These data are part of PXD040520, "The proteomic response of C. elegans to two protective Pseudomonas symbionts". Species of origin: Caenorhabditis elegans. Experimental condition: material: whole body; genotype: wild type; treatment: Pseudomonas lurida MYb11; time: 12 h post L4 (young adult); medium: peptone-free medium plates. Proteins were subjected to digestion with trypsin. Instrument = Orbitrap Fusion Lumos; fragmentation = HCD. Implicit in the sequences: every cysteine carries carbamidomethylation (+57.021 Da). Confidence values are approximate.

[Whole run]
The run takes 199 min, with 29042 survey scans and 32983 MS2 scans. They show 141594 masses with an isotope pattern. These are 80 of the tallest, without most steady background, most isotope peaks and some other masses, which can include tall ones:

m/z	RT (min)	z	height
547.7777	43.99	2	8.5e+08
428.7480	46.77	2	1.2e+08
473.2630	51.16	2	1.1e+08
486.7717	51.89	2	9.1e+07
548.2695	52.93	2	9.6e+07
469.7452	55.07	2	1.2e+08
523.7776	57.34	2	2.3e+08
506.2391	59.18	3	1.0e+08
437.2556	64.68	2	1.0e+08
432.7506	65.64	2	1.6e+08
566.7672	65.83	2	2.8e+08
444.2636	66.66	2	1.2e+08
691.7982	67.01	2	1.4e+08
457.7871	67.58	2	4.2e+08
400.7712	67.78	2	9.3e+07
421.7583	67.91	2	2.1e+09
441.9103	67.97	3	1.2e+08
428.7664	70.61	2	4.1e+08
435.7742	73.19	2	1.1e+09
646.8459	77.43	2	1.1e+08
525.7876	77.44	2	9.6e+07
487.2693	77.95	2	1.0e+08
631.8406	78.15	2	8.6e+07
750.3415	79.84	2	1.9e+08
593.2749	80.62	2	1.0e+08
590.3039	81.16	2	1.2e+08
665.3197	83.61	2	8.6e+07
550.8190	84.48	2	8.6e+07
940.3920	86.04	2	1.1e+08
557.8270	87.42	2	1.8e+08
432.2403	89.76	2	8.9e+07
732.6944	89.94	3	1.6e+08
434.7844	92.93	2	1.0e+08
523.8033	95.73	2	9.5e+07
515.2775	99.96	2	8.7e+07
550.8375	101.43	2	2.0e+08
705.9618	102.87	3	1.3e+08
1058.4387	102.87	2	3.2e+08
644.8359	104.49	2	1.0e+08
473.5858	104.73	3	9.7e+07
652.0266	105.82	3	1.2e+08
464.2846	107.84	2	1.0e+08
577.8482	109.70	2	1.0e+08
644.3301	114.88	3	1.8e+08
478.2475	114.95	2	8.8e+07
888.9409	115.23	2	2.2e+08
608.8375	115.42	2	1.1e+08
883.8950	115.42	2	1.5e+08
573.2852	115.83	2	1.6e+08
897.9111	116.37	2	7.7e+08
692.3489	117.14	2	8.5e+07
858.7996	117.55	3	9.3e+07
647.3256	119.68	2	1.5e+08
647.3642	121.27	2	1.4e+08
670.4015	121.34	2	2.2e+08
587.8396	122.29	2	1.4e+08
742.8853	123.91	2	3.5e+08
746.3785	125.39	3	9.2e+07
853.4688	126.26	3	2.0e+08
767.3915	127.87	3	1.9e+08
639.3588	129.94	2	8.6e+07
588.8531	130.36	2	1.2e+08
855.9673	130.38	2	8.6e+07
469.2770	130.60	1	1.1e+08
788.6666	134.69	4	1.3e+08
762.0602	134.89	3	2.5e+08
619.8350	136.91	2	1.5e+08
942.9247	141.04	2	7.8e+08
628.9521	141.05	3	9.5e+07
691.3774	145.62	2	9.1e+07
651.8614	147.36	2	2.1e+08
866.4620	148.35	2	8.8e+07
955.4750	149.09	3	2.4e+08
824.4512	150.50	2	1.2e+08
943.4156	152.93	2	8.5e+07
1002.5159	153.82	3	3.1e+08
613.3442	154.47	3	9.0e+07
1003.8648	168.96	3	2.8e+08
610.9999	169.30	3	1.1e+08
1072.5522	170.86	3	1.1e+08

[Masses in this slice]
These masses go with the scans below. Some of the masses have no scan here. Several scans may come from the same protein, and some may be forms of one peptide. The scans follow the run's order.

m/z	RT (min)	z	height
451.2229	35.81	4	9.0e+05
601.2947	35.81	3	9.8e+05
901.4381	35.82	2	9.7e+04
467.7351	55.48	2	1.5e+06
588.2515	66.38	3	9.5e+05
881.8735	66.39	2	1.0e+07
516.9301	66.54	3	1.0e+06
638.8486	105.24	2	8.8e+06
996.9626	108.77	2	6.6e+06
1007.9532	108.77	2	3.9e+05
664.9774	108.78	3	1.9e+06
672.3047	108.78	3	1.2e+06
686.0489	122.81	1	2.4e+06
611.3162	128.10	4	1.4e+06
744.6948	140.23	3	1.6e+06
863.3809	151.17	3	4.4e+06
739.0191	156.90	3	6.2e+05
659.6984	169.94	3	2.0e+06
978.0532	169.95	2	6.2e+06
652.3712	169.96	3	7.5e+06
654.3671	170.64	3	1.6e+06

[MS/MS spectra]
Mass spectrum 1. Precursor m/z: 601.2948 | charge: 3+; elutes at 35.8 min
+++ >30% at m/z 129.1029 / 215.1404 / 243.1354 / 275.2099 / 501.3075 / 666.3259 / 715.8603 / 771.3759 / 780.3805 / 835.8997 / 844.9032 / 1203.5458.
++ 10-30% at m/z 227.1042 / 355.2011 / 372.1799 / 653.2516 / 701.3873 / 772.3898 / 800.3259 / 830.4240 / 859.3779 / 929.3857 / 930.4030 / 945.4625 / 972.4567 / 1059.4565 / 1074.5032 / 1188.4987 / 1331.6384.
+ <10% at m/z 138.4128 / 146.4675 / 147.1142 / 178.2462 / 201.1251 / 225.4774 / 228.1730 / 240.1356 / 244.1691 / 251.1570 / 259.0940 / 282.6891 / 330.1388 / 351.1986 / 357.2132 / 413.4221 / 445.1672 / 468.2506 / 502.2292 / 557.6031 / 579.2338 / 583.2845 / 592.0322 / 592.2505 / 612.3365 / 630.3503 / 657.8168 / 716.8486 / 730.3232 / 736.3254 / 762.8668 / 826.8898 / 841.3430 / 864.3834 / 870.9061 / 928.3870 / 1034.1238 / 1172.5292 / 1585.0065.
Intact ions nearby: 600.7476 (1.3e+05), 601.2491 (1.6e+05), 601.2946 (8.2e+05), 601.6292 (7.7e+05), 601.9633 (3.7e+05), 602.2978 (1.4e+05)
Proposed sequence: IEEVKEEDEAEPEKK
Confidence: 0.99
Alternative assignments: none close
Source protein: Nop domain-containing protein (nol-58, O45012)
Fragment ions: [(129.1029, "y1-H2O"), (147.1142, "y1"), (215.1404, "a2"), (227.1042, "internal EP"), (228.1730, "internal VK"), (243.1354, "b2"), (251.1570, "y4^2+"), (259.0940, "internal EE"), (275.2099, "y2"), (351.1986, "y6^2+"), (355.2011, "internal PEK"), (357.2132, "internal EVK"), (372.1799, "b3"), (501.3075, "y4"), (612.3365, "y5-H2O"), (630.3503, "y5"), (657.8168, "y11-NH3^2+"), (666.3259, "y11^2+"), (701.3873, "y6"), (715.8603, "y12^2+"), (771.3759, "y13-H2O^2+"), (780.3805, "y13^2+"), (830.4240, "y7"), (835.8997, "y14-H2O^2+"), (844.9032, "y14^2+"), (945.4625, "y8"), (972.4567, "b8"), (1074.5032, "y9"), (1203.5458, "y10"), (1331.6384, "y11")]

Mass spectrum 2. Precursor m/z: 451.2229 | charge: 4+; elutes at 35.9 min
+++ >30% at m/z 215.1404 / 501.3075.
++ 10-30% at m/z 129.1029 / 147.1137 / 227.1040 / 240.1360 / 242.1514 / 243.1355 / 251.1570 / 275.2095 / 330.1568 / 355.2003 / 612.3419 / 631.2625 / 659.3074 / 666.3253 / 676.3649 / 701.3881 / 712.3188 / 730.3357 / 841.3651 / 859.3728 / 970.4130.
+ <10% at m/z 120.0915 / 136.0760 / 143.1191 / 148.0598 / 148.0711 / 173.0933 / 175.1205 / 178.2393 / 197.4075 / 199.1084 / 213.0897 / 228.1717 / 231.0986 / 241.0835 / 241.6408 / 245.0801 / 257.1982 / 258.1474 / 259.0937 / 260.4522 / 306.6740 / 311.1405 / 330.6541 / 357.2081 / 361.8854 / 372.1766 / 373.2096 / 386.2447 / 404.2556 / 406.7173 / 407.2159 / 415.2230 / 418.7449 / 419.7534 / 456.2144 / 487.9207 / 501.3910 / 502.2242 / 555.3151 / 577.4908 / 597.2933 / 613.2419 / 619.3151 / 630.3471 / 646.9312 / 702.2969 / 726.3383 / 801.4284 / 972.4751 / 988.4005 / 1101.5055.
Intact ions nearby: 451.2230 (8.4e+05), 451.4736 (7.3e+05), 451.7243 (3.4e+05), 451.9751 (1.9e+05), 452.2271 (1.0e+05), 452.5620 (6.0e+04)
Same neutral mass as scan 1, at another charge and at about the same time. Shared peaks include scan 1's b3, y1, y2, y4, y4^2+, y5, y6 and y11^2+.
Proposed sequence: IEEVKEEDEAEPEKK
Confidence: 0.99
Alternative assignments: none close
Source protein: Nop domain-containing protein (nol-58, O45012)
Fragment ions: [(129.1029, "y1-H2O"), (147.1137, "y1"), (199.1084, "internal EP-CO"), (215.1404, "a2"), (227.1040, "internal EP"), (228.1717, "internal VK"), (231.0986, "internal EE-CO"), (240.1360, "internal KE-H2O"), (241.0835, "internal EE-H2O"), (242.1514, "y4-H2O^2+"), (243.1355, "b2"), (245.0801, "internal ED"), (251.1570, "y4^2+"), (257.1982, "y2-H2O"), (258.1474, "internal KE"), (259.0937, "internal EE"), (275.2095, "y2"), (306.6740, "y5-H2O^2+"), (355.2003, "internal PEK"), (372.1766, "b3"), (386.2447, "y3-H2O"), (404.2556, "y3"), (406.7173, "y7-H2O^2+"), (501.3075, "y4"), (612.3419, "y5-H2O"), (630.3471, "y5"), (666.3253, "y11^2+"), (701.3881, "y6"), (1101.5055, "b9")]

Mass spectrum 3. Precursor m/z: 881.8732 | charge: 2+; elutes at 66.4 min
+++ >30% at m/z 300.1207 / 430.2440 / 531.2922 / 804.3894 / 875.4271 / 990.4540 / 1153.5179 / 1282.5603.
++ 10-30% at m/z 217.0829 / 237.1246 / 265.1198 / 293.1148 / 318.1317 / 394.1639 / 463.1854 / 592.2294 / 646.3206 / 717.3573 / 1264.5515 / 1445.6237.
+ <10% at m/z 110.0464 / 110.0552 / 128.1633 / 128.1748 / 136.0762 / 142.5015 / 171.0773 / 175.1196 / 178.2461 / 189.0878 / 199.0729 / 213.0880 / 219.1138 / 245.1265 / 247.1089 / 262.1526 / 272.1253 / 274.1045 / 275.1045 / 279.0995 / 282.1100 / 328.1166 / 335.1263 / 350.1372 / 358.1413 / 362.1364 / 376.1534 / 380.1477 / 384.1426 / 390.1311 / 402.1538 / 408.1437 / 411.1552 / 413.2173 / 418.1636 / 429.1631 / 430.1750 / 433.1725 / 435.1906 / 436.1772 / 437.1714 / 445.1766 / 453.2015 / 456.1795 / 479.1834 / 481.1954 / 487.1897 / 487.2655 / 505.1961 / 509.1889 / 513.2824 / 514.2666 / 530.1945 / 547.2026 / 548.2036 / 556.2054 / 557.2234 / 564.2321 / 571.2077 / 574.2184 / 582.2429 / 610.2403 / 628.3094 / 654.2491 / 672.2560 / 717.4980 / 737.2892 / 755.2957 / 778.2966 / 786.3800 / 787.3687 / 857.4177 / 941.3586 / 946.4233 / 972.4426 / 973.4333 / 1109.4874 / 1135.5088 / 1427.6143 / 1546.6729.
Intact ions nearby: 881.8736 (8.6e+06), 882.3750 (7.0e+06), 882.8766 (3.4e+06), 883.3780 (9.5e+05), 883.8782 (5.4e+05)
Proposed sequence: SETYEYDASADTPASR
Confidence: 0.99
Alternative assignments: none close
Source protein: Nop domain-containing protein (nol-58, O45012)
Fragment ions: [(136.0762, "immonium Y"), (175.1196, "y1"), (189.0878, "a2"), (199.0729, "b2-H2O"), (217.0829, "b2"), (237.1246, "internal TY-CO"), (245.1265, "y2-NH3"), (247.1089, "internal TY-H2O"), (262.1526, "y2"), (265.1198, "internal TY"), (274.1045, "internal DAS"), (275.1045, "internal YE-H2O"), (279.0995, "internal YD"), (293.1148, "internal YE"), (300.1207, "b3-H2O"), (318.1317, "b3"), (350.1372, "internal YDA"), (376.1534, "internal ETY-H2O"), (390.1311, "internal EYD-H2O"), (394.1639, "internal ETY"), (408.1437, "internal EYD"), (413.2173, "y4-NH3"), (430.2440, "y4"), (437.1714, "internal YDAS"), (453.2015, "a4"), (456.1795, "internal YEY"), (463.1854, "b4-H2O"), (479.1834, "internal EYDA"), (481.1954, "b4"), (513.2824, "y5-H2O"), (514.2666, "y5-NH3"), (531.2922, "y5"), (557.2234, "internal TYEY"), (571.2077, "internal YEYD"), (582.2429, "a5"), (592.2294, "b5-H2O"), (610.2403, "b5"), (628.3094, "y6-H2O"), (646.3206, "y6"), (717.3573, "y7"), (755.2957, "b6-H2O"), (786.3800, "y8-H2O"), (787.3687, "y8-NH3"), (804.3894, "y8"), (857.4177, "y9-H2O"), (875.4271, "y9"), (941.3586, "b8-H2O"), (972.4426, "y10-H2O"), (973.4333, "y10-NH3"), (990.4540, "y10"), (1135.5088, "y11-H2O"), (1153.5179, "y11"), (1264.5515, "y12-H2O"), (1282.5603, "y12"), (1427.6143, "y13-H2O"), (1445.6237, "y13"), (1546.6729, "y14")]

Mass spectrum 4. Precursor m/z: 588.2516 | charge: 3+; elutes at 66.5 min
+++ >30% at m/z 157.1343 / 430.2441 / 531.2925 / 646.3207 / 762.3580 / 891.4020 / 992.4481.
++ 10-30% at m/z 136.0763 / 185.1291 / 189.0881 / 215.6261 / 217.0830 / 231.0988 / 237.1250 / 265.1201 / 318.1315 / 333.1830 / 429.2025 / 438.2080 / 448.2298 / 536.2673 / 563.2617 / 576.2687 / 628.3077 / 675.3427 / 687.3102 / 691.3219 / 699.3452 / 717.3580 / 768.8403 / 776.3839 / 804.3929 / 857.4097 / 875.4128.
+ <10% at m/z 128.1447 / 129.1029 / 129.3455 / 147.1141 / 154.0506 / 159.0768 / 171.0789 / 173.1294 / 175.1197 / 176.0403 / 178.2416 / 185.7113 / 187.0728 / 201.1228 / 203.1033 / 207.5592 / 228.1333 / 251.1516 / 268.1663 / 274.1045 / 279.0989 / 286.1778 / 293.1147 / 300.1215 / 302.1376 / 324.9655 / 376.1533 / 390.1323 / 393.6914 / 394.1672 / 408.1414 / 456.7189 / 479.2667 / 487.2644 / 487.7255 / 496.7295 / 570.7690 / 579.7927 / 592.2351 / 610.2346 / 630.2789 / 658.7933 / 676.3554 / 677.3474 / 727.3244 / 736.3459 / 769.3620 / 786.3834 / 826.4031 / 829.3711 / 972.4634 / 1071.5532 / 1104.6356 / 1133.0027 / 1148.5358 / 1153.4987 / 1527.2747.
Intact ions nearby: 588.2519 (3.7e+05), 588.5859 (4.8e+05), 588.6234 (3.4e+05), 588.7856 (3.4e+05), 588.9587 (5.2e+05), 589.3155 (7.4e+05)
The same neutral mass as scan 3, in a different charge state and at about the same time. Recurring here: that scan's y1, y4, y5, y6, y7, y8, y9 and y11.
Proposed sequence: SETYEYDASADTPASR
Confidence: 0.99
Alternative assignments: none close
Source protein: Nop domain-containing protein (nol-58, O45012)
Fragment ions: [(136.0763, "immonium Y"), (175.1197, "y1"), (189.0881, "a2"), (215.6261, "y4^2+"), (217.0830, "b2"), (274.1045, "internal DAS"), (300.1215, "b3-H2O"), (318.1315, "b3"), (333.1830, "y3"), (390.1323, "internal EYD-H2O"), (393.6914, "y8-H2O^2+"), (408.1414, "internal EYD"), (429.2025, "y9-H2O^2+"), (430.2441, "y4"), (438.2080, "y9^2+"), (531.2925, "y5"), (592.2351, "b5-H2O"), (610.2346, "b5"), (628.3077, "y6-H2O"), (646.3207, "y6"), (699.3452, "y7-H2O"), (717.3580, "y7"), (786.3834, "y8-H2O"), (804.3929, "y8"), (829.3711, "y15-H2O^2+"), (857.4097, "y9-H2O"), (875.4128, "y9"), (1153.4987, "y11")]

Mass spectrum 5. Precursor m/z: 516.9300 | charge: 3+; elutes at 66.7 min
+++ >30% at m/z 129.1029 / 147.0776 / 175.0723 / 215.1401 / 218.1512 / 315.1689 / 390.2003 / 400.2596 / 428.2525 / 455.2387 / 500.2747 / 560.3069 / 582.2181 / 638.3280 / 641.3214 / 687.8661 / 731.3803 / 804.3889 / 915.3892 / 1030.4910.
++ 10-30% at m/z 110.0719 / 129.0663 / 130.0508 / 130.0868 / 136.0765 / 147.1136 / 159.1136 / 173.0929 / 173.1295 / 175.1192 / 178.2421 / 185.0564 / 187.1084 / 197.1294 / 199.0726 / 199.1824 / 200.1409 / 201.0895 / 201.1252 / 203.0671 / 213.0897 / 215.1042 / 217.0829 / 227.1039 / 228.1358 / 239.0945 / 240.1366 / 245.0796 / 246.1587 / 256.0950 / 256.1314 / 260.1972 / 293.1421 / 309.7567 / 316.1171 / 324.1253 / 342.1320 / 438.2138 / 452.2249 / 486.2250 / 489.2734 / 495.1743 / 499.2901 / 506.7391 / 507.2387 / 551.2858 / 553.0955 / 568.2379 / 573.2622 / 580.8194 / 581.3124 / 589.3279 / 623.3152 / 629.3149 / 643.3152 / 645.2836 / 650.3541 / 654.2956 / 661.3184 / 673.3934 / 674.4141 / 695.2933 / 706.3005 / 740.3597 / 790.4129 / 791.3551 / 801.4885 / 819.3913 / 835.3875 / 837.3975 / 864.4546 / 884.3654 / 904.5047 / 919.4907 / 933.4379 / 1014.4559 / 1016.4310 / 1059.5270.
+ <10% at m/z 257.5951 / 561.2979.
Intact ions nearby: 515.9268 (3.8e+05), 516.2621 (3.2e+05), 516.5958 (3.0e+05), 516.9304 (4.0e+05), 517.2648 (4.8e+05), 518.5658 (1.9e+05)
Proposed sequence: SSVDETEKLAVGDAK
Confidence: 0.99
Alternative assignments: none close
Source protein: Nop domain-containing protein (nol-58, O45012)
Fragment ions: [(129.1029, "y1-H2O"), (130.0868, "y1-NH3"), (147.0776, "a2"), (147.1136, "y1"), (175.0723, "b2"), (200.1409, "y2-H2O"), (201.1252, "y2-NH3"), (218.1512, "y2"), (228.1358, "internal AVG"), (256.1314, "b3-H2O"), (315.1689, "y3-H2O"), (390.2003, "y4"), (489.2734, "y5"), (560.3069, "y6"), (580.8194, "y11^2+"), (638.3280, "y12^2+"), (673.3934, "y7"), (687.8661, "y13^2+"), (731.3803, "y14^2+"), (801.4885, "y8")]

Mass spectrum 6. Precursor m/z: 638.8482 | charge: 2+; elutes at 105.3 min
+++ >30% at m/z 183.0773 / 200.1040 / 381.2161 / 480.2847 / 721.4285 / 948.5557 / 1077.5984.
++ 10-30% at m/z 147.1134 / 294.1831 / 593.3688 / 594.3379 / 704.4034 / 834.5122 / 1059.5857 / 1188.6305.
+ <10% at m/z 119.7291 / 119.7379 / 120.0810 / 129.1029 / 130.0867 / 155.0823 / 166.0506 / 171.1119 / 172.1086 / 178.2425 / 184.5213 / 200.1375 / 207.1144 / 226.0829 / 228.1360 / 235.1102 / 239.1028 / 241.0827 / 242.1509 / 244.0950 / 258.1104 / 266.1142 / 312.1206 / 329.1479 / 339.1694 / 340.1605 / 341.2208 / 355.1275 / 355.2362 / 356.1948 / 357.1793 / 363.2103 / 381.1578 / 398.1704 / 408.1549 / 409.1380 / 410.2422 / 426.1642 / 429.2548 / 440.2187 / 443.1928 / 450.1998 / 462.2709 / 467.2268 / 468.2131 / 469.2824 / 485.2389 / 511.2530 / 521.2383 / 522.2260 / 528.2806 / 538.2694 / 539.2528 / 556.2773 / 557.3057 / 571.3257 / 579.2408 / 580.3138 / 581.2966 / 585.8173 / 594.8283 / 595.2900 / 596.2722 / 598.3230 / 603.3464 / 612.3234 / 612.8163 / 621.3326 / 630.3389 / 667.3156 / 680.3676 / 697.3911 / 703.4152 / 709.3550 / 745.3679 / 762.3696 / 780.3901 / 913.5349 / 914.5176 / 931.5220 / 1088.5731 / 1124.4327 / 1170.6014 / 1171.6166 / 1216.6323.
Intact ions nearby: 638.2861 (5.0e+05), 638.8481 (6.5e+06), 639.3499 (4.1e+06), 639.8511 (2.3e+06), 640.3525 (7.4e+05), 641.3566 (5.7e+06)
Proposed sequence: AQENLQLVSFK
Confidence: 0.99
Alternative assignments: none close
Source protein: Nop domain-containing protein (nol-58, O45012)
Fragment ions: [(120.0810, "immonium F"), (129.1029, "y1-H2O"), (130.0867, "y1-NH3"), (147.1134, "y1"), (172.1086, "a2"), (183.0773, "b2-NH3"), (200.1040, "b2"), (207.1144, "internal SF-CO"), (226.0829, "internal EN-H2O"), (228.1360, "internal NL"), (235.1102, "internal SF"), (242.1509, "internal LQ"), (244.0950, "internal EN"), (258.1104, "internal QE"), (294.1831, "y2"), (312.1206, "b3-NH3"), (329.1479, "b3"), (339.1694, "internal ENL-H2O"), (341.2208, "internal QLV"), (355.2362, "internal LQL"), (356.1948, "internal NLQ"), (357.1793, "internal ENL"), (381.2161, "y3"), (426.1642, "b4-NH3"), (443.1928, "b4"), (462.2709, "y4-H2O"), (469.2824, "internal NLQL"), (480.2847, "y4"), (485.2389, "internal QENL"), (528.2806, "a5"), (538.2694, "b5-H2O"), (539.2528, "b5-NH3"), (556.2773, "b5"), (593.3688, "y5"), (630.3389, "precursor-NH3^2+"), (703.4152, "y6-H2O"), (704.4034, "y6-NH3"), (721.4285, "y6"), (780.3901, "b7-NH3"), (834.5122, "y7"), (931.5220, "y8-NH3"), (948.5557, "y8"), (1059.5857, "y9-H2O"), (1077.5984, "y9"), (1188.6305, "y10-NH3")]

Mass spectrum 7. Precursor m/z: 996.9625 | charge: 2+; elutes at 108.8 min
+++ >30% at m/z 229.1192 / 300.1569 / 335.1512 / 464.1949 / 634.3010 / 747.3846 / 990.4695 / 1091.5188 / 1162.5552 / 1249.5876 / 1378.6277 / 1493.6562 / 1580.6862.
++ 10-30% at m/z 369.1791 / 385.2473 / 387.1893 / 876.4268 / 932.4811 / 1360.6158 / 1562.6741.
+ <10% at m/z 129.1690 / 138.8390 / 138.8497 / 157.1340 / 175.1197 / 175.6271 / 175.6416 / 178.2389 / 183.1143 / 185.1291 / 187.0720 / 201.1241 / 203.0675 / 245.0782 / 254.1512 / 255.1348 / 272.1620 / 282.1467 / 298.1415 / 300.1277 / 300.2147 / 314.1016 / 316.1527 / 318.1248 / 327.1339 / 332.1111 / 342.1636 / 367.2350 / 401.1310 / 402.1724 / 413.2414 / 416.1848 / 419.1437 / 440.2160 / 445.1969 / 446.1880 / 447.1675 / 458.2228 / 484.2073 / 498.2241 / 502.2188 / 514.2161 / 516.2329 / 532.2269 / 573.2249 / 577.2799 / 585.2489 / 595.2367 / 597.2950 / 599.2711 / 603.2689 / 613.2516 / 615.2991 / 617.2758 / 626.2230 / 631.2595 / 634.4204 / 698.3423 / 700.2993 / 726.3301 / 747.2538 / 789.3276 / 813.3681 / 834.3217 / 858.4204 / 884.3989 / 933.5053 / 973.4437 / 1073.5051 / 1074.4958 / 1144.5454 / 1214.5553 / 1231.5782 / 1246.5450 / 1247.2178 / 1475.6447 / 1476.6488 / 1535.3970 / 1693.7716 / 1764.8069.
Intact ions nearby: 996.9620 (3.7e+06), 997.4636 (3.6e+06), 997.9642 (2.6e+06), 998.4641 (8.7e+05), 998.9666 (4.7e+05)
Proposed sequence: IDALSDESATNEIGIECR
Confidence: 0.99
Alternative assignments: none close
Source protein: Nop domain-containing protein (nol-58, O45012)
Fragment ions: [(157.1340, "internal AL-CO"), (175.1197, "y1"), (185.1291, "internal AL"), (187.0720, "internal DA"), (201.1241, "a2"), (203.0675, "internal SD"), (229.1192, "b2"), (245.0782, "internal DE"), (272.1620, "a3"), (282.1467, "b3-H2O"), (298.1415, "internal LSD-H2O"), (300.1569, "b3"), (314.1016, "internal SDE-H2O"), (316.1527, "internal LSD"), (318.1248, "y2-NH3"), (332.1111, "internal SDE"), (335.1512, "y2"), (385.2473, "a4"), (387.1893, "internal DALS"), (413.2414, "b4"), (419.1437, "internal SDES"), (445.1969, "internal LSDE"), (446.1880, "y3-H2O"), (447.1675, "y3-NH3"), (458.2228, "internal TNEI"), (464.1949, "y3"), (577.2799, "y4"), (597.2950, "b6-H2O"), (615.2991, "b6"), (617.2758, "y5-NH3"), (634.3010, "y5"), (726.3301, "b7-H2O"), (747.3846, "y6"), (813.3681, "b8-H2O"), (858.4204, "y7-H2O"), (876.4268, "y7"), (884.3989, "b9-H2O"), (973.4437, "y8-NH3"), (990.4695, "y8"), (1073.5051, "y9-H2O"), (1074.4958, "y9-NH3"), (1091.5188, "y9"), (1144.5454, "y10-H2O"), (1162.5552, "y10"), (1231.5782, "y11-H2O"), (1246.5450, "b12"), (1249.5876, "y11"), (1360.6158, "y12-H2O"), (1378.6277, "y12"), (1475.6447, "y13-H2O"), (1476.6488, "y13-H2O M+1"), (1493.6562, "y13"), (1562.6741, "y14-H2O"), (1580.6862, "y14"), (1693.7716, "y15"), (1764.8069, "y16")]

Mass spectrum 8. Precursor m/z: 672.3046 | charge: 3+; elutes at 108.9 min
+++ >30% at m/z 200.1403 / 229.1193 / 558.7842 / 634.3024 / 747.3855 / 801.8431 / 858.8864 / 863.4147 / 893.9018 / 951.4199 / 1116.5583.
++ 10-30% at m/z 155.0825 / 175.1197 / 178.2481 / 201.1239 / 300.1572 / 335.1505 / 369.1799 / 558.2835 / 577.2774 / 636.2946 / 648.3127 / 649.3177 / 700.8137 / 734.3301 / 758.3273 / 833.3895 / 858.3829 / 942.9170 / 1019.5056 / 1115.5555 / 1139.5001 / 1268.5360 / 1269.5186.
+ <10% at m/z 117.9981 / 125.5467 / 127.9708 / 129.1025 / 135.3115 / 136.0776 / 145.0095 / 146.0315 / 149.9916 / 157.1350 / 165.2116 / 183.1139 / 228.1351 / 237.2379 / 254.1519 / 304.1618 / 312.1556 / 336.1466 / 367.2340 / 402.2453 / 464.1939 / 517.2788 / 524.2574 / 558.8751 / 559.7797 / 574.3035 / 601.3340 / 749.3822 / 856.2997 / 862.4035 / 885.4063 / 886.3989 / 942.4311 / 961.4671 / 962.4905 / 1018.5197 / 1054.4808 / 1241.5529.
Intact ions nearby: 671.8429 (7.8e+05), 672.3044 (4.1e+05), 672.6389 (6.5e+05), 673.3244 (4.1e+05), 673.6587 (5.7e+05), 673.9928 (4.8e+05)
Compared with scan 7, this peptide measures about 21.98 Da heavier. Shared peaks include scan 7's b2, b3, y1, y2, y3, y4, y5 and y6. Moved by the same mass: scan 7's b12 to 1268.5360.
Proposed sequence: IDALSDESATNEIGIECR, carrying a sodium ion in place of a proton (+21.982 Da) at an undetermined site
Confidence: 0.90
Alternative assignments: none close
Source protein: Nop domain-containing protein (nol-58, O45012)
Fragment ions: [(175.1197, "y1"), (201.1239, "a2"), (229.1193, "b2"), (300.1572, "b3"), (335.1505, "y2"), (464.1939, "y3"), (577.2774, "y4"), (634.3024, "y5"), (636.2946, "y11^2+"), (700.8137, "y12^2+"), (747.3855, "y6"), (758.3273, "y13^2+"), (801.8431, "y14^2+"), (858.3829, "y15^2+"), (858.8864, "y15^2+ M+1"), (893.9018, "y16^2+"), (951.4199, "y17^2+"), (1268.5360, "b12")]

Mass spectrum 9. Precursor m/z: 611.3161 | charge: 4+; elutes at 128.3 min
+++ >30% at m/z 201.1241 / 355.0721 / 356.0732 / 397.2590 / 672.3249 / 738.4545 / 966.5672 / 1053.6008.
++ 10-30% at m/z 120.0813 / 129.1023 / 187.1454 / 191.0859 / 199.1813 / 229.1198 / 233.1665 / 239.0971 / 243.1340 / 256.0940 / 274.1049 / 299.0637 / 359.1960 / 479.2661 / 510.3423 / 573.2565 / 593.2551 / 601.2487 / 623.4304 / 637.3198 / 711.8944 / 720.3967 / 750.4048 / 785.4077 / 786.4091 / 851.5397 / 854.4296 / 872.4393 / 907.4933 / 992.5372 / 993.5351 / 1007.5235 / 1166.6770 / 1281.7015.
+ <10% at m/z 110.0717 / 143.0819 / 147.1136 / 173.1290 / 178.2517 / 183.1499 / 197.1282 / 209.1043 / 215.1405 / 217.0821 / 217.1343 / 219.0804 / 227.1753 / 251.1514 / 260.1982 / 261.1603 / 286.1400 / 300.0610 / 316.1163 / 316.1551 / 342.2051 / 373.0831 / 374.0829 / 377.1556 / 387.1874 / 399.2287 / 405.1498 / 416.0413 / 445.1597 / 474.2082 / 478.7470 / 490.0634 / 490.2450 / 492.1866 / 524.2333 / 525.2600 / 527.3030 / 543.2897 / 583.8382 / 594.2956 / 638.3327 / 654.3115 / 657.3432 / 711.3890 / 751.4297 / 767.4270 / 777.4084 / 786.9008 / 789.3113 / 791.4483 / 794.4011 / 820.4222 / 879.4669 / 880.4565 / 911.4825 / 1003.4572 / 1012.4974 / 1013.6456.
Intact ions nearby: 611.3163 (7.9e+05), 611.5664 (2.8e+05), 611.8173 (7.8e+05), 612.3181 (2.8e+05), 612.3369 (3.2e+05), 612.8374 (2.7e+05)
Proposed sequence: VKEDAEISMGTDISDIDLIHIK
Confidence: 0.98
Alternative assignments: none close
Source protein: Nop domain-containing protein (nol-58, O45012)
Fragment ions: [(110.0717, "immonium H"), (129.1023, "y1-H2O"), (147.1136, "y1"), (256.0940, "internal GTD-H2O"), (260.1982, "y2"), (274.1049, "internal GTD"), (316.1163, "internal EDA"), (342.2051, "internal IDL"), (387.1874, "internal GTDI"), (397.2590, "y3"), (445.1597, "internal EDAE"), (479.2661, "internal DLIH"), (510.3423, "y4"), (527.3030, "y9^2+"), (623.4304, "y5"), (654.3115, "b6-H2O"), (672.3249, "b6"), (711.3890, "y13-H2O^2+"), (711.8944, "y13-H2O^2+ M+1"), (720.3967, "y13^2+"), (738.4545, "y6"), (777.4084, "y14-NH3^2+"), (785.4077, "b7"), (820.4222, "y15-H2O^2+"), (851.5397, "y7"), (854.4296, "b8-H2O"), (872.4393, "b8"), (966.5672, "y8"), (1053.6008, "y9"), (1166.6770, "y10"), (1281.7015, "y11")]

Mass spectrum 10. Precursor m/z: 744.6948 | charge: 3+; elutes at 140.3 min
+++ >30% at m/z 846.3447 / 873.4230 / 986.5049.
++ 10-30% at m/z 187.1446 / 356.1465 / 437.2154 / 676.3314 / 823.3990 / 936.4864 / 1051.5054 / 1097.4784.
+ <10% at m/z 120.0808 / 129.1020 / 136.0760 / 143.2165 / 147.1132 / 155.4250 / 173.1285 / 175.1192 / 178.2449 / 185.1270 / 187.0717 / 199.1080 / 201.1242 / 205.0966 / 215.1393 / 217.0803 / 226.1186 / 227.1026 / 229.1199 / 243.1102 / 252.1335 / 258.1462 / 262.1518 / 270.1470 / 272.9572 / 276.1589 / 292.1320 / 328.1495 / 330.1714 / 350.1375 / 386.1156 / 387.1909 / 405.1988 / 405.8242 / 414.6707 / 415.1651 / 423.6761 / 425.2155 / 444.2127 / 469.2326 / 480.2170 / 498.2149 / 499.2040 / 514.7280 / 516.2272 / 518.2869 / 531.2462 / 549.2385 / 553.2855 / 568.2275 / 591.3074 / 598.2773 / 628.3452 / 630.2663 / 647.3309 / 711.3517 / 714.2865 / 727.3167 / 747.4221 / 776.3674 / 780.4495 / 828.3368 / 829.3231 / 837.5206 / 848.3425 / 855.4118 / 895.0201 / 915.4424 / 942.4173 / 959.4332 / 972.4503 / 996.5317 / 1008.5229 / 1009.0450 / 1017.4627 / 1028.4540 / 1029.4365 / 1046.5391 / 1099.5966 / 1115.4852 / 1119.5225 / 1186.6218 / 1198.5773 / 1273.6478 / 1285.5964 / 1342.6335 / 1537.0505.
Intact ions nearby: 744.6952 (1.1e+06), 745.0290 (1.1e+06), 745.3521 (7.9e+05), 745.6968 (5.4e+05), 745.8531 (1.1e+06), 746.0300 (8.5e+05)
Proposed sequence: QNCINTDLSSILPEELEEK
Confidence: 0.99
Alternative assignments: none close
Source protein: Nop domain-containing protein (nol-58, O45012)
Fragment ions: [(129.1020, "y1-H2O"), (147.1132, "y1"), (173.1285, "internal LS-CO"), (199.1080, "internal PE-CO"), (201.1242, "internal LS"), (227.1026, "internal PE"), (229.1199, "internal DL"), (243.1102, "b2"), (258.1462, "y2-H2O"), (276.1589, "y2"), (356.1465, "internal PEE"), (386.1156, "b3-NH3"), (387.1909, "y3-H2O"), (405.1988, "y3"), (437.2154, "y7^2+"), (444.2127, "internal INTD"), (469.2326, "internal LPEE"), (498.2149, "b4-H2O"), (499.2040, "b4-NH3"), (516.2272, "b4"), (518.2869, "y4"), (598.2773, "internal PEELE"), (630.2663, "b5"), (647.3309, "y5"), (714.2865, "b6-NH3"), (727.3167, "internal PEELEE"), (776.3674, "y6"), (828.3368, "b7-H2O"), (829.3231, "b7-NH3"), (846.3447, "b7"), (855.4118, "y7-H2O"), (873.4230, "y7"), (942.4173, "b8-NH3"), (959.4332, "b8"), (986.5049, "y8"), (1028.4540, "b9-H2O"), (1029.4365, "b9-NH3"), (1099.5966, "y9"), (1115.4852, "b10-H2O"), (1186.6218, "y10"), (1273.6478, "y11"), (1342.6335, "b12-NH3")]

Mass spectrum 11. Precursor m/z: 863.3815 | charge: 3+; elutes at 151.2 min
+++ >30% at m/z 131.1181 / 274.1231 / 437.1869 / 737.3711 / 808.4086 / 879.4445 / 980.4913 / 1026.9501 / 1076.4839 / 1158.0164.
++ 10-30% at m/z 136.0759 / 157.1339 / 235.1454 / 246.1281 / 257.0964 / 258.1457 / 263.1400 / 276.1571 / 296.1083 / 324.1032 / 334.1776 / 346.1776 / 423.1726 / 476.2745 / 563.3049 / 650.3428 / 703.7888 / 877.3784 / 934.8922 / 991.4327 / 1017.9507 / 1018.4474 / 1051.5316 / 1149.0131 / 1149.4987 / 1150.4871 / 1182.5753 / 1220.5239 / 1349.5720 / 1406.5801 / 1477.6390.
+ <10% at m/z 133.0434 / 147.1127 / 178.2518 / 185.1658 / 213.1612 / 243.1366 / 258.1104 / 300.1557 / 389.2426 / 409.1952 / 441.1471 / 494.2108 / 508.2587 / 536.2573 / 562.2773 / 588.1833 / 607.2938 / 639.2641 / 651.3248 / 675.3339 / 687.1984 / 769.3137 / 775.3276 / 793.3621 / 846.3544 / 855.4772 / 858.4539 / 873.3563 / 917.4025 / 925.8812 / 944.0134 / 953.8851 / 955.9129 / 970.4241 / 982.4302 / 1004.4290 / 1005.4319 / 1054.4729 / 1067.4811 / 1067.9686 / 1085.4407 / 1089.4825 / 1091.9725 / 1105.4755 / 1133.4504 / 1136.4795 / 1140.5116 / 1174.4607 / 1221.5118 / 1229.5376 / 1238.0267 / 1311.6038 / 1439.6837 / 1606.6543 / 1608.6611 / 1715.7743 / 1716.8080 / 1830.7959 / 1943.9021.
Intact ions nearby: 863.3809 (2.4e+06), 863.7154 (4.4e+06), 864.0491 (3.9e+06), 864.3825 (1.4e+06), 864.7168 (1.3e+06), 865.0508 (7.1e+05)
Proposed sequence: no reliable match

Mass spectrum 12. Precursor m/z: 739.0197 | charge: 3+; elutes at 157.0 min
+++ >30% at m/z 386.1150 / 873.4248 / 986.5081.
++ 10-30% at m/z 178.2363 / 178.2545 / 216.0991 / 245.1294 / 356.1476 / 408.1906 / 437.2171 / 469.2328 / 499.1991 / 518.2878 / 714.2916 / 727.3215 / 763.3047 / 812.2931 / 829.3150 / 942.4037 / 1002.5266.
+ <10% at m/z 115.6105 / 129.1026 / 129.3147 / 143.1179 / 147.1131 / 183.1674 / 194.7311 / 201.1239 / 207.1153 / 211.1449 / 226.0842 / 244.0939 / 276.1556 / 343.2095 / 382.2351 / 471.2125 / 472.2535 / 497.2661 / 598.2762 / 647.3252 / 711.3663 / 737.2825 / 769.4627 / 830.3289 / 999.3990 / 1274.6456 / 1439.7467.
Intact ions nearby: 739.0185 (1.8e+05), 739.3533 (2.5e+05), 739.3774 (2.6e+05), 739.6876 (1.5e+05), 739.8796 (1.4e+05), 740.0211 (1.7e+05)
Against scan 10, this peptide measures about 17.03 Da lighter. Recurring here: that scan's y1, y2, y4, y5, y7, y7^2+ and y8. Shifted by that mass: scan 10's b2 to 226.0842, b4 to 499.1991, b7 to 829.3150, b8 to 942.4037.
Proposed sequence: (pyro)-QNCINTDLSSILPEELEEK
Confidence: 0.99
Alternative assignments: none close
Source protein: Nop domain-containing protein (nol-58, O45012)
Fragment ions: [(129.1026, "y1-H2O"), (147.1131, "y1"), (201.1239, "internal LS"), (211.1449, "internal LP"), (216.0991, "internal NT"), (226.0842, "b2"), (276.1556, "y2"), (356.1476, "internal PEE"), (386.1150, "b3"), (437.2171, "y7^2+"), (469.2328, "internal LPEE"), (499.1991, "b4"), (518.2878, "y4"), (598.2762, "internal PEELE"), (647.3252, "y5"), (714.2916, "b6"), (727.3215, "internal PEELEE"), (812.2931, "b7-NH3"), (829.3150, "b7"), (873.4248, "y7"), (942.4037, "b8"), (986.5081, "y8")]

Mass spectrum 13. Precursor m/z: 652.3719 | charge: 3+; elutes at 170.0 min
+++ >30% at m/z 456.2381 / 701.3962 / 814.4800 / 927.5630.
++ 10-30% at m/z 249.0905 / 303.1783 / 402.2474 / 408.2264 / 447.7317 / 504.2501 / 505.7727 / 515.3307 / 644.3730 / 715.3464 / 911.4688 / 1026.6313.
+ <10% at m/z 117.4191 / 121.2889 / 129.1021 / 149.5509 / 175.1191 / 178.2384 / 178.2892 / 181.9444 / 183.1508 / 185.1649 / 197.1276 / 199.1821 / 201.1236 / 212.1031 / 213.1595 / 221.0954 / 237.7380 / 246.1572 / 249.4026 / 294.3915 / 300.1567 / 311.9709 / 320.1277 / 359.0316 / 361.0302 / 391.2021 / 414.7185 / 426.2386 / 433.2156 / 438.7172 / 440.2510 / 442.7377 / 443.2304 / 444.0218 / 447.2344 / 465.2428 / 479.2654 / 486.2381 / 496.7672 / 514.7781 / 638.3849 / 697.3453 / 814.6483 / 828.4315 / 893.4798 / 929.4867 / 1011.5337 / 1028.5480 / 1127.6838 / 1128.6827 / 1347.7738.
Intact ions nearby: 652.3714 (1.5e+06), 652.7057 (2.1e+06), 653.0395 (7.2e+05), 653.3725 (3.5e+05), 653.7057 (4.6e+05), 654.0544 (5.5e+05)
Proposed sequence: M(ox)TALAPNLTVLLGELVGAR
Confidence: 0.99
Alternative assignments: none close
Source protein: Nop domain-containing protein (nol-58, O45012)
Fragment ions: [(175.1191, "y1"), (185.1649, "internal VL-CO"), (201.1236, "internal TV"), (212.1031, "internal PN"), (213.1595, "internal VL"), (221.0954, "a2"), (246.1572, "y2"), (249.0905, "b2"), (300.1567, "internal LGE"), (303.1783, "y3"), (320.1277, "b3"), (402.2474, "y4"), (426.2386, "internal PNLT"), (433.2156, "b4"), (440.2510, "b5-CH4SO"), (486.2381, "b5-H2O"), (504.2501, "b5"), (515.3307, "y5"), (638.3849, "internal PNLTVL"), (644.3730, "y6"), (701.3962, "y7"), (715.3464, "b7"), (814.4800, "y8"), (828.4315, "b8"), (911.4688, "b9-H2O"), (927.5630, "y9"), (929.4867, "b9"), (1026.6313, "y10"), (1028.5480, "b10"), (1127.6838, "y11"), (1128.6827, "y11 M+1")]

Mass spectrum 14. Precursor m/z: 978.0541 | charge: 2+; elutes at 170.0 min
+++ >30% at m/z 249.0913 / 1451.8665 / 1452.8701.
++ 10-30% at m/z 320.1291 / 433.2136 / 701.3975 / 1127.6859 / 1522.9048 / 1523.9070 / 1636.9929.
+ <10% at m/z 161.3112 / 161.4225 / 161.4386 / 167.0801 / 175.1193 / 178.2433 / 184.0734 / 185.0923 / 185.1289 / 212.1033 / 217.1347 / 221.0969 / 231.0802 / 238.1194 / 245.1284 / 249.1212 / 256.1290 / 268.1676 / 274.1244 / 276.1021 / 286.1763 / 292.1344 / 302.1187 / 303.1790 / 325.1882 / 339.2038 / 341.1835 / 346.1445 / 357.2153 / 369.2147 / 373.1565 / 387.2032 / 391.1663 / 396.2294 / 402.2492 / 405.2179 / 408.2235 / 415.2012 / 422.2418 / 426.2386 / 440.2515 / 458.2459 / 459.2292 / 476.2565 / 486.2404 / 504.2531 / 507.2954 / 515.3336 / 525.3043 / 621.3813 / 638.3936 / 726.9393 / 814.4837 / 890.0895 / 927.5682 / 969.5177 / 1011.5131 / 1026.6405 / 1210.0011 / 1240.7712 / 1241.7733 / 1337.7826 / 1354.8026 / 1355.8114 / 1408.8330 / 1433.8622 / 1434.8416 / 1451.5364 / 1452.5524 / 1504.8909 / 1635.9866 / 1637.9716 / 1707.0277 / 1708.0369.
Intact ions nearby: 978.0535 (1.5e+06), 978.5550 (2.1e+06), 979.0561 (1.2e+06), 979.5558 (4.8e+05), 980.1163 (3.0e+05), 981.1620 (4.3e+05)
The same neutral mass as scan 13, at another charge and at about the same time. The peaks in common include scan 13's y3, y4, y5, y7, y8, y9, y10 and y11.
Proposed sequence: M(ox)TALAPNLTVLLGELVGAR
Confidence: 0.99
Alternative assignments: none close
Source protein: Nop domain-containing protein (nol-58, O45012)
Fragment ions: [(175.1193, "y1"), (185.0923, "b2-CH4SO"), (185.1289, "internal AL"), (212.1033, "internal PN"), (221.0969, "a2"), (231.0802, "b2-H2O"), (249.0913, "b2"), (256.1290, "b3-CH4SO"), (268.1676, "internal TAL-H2O"), (286.1763, "internal TAL"), (292.1344, "a3"), (302.1187, "b3-H2O"), (303.1790, "y3"), (320.1291, "b3"), (325.1882, "internal PNL"), (357.2153, "internal TALA"), (369.2147, "b4-CH4SO"), (396.2294, "internal LAPN"), (402.2492, "y4"), (405.2179, "a4"), (415.2012, "b4-H2O"), (426.2386, "internal PNLT"), (433.2136, "b4"), (440.2515, "b5-CH4SO"), (476.2565, "a5"), (486.2404, "b5-H2O"), (504.2531, "b5"), (515.3336, "y5"), (525.3043, "internal PNLTV"), (638.3936, "internal PNLTVL"), (701.3975, "y7"), (814.4837, "y8"), (927.5682, "y9"), (1026.6405, "y10"), (1127.6859, "y11"), (1240.7712, "y12"), (1241.7733, "y12 M+1"), (1337.7826, "y13-NH3"), (1354.8026, "y13"), (1355.8114, "y13 M+1"), (1433.8622, "y14-H2O"), (1434.8416, "y14-NH3"), (1451.8665, "y14"), (1452.8701, "y14 M+1"), (1504.8909, "y15-H2O"), (1522.9048, "y15"), (1523.9070, "y15 M+1"), (1635.9866, "y16"), (1636.9929, "y16 M+1"), (1707.0277, "y17"), (1708.0369, "y17 M+1")]

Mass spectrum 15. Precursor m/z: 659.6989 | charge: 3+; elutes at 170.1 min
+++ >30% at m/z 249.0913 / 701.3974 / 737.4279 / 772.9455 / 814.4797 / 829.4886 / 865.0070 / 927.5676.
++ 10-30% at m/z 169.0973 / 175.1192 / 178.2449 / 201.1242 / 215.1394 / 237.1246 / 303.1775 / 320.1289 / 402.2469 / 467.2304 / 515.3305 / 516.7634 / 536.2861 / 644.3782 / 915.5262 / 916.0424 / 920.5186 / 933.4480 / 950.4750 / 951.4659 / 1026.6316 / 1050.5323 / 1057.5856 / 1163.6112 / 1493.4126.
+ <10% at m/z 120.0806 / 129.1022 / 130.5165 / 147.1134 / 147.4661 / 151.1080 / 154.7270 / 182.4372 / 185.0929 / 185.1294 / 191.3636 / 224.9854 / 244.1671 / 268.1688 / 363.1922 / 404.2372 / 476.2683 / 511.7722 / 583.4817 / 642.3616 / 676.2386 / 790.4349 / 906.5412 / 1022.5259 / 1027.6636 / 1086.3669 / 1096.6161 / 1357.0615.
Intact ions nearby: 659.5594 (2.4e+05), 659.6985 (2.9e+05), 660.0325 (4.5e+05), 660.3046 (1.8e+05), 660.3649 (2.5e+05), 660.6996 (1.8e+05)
Proposed sequence: unidentified

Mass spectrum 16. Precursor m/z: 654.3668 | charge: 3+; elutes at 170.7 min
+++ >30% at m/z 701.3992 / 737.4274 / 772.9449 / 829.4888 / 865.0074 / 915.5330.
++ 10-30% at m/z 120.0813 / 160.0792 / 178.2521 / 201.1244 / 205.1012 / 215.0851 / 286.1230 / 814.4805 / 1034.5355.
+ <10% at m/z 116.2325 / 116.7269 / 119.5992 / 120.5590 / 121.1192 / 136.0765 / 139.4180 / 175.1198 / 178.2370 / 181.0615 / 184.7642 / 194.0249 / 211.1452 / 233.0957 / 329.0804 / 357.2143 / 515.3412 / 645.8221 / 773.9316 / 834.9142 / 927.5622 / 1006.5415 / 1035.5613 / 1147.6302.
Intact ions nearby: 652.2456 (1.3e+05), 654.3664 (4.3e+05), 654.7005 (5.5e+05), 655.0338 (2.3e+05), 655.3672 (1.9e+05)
Proposed sequence: unassigned

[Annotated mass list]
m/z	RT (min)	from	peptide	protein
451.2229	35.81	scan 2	IEEVKEEDEAEPEKK	nol-58
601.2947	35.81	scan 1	IEEVKEEDEAEPEKK	nol-58
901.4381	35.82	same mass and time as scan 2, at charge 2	IEEVKEEDEAEPEKK	nol-58
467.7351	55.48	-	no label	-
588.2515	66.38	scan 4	SETYEYDASADTPASR	nol-58
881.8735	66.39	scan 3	SETYEYDASADTPASR	nol-58
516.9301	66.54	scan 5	SSVDETEKLAVGDAK	nol-58
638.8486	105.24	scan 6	AQENLQLVSFK	nol-58
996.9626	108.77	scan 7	IDALSDESATNEIGIECR	nol-58
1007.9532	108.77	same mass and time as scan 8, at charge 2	IDALSDESATNEIGIECR + a sodium ion in place of a proton (+21.982 Da) (site open)	nol-58
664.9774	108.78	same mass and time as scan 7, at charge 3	IDALSDESATNEIGIECR	nol-58
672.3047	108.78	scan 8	IDALSDESATNEIGIECR and a sodium ion in place of a proton (+21.982 Da), position not fixed by the fragments	nol-58
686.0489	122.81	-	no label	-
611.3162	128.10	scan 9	VKEDAEISMGTDISDIDLIHIK	nol-58
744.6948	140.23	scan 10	QNCINTDLSSILPEELEEK	nol-58
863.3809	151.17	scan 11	no label	-
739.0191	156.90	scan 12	(pyro)-QNCINTDLSSILPEELEEK	nol-58
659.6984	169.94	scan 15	no label	-
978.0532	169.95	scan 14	M(ox)TALAPNLTVLLGELVGAR	nol-58
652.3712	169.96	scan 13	M(ox)TALAPNLTVLLGELVGAR	nol-58
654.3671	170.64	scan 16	no label	-

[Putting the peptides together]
- Scans 1, 2, 3, 4, 5, 6, 7, 8, 9, 10, 12, 13 and 14: 8 peptides of Nop domain-containing protein (nol-58, O45012). These scans cover residues 38-48, 78-92, 213-253, 277-295, 370-387, 420-435 and 455-469 of its 487 residues.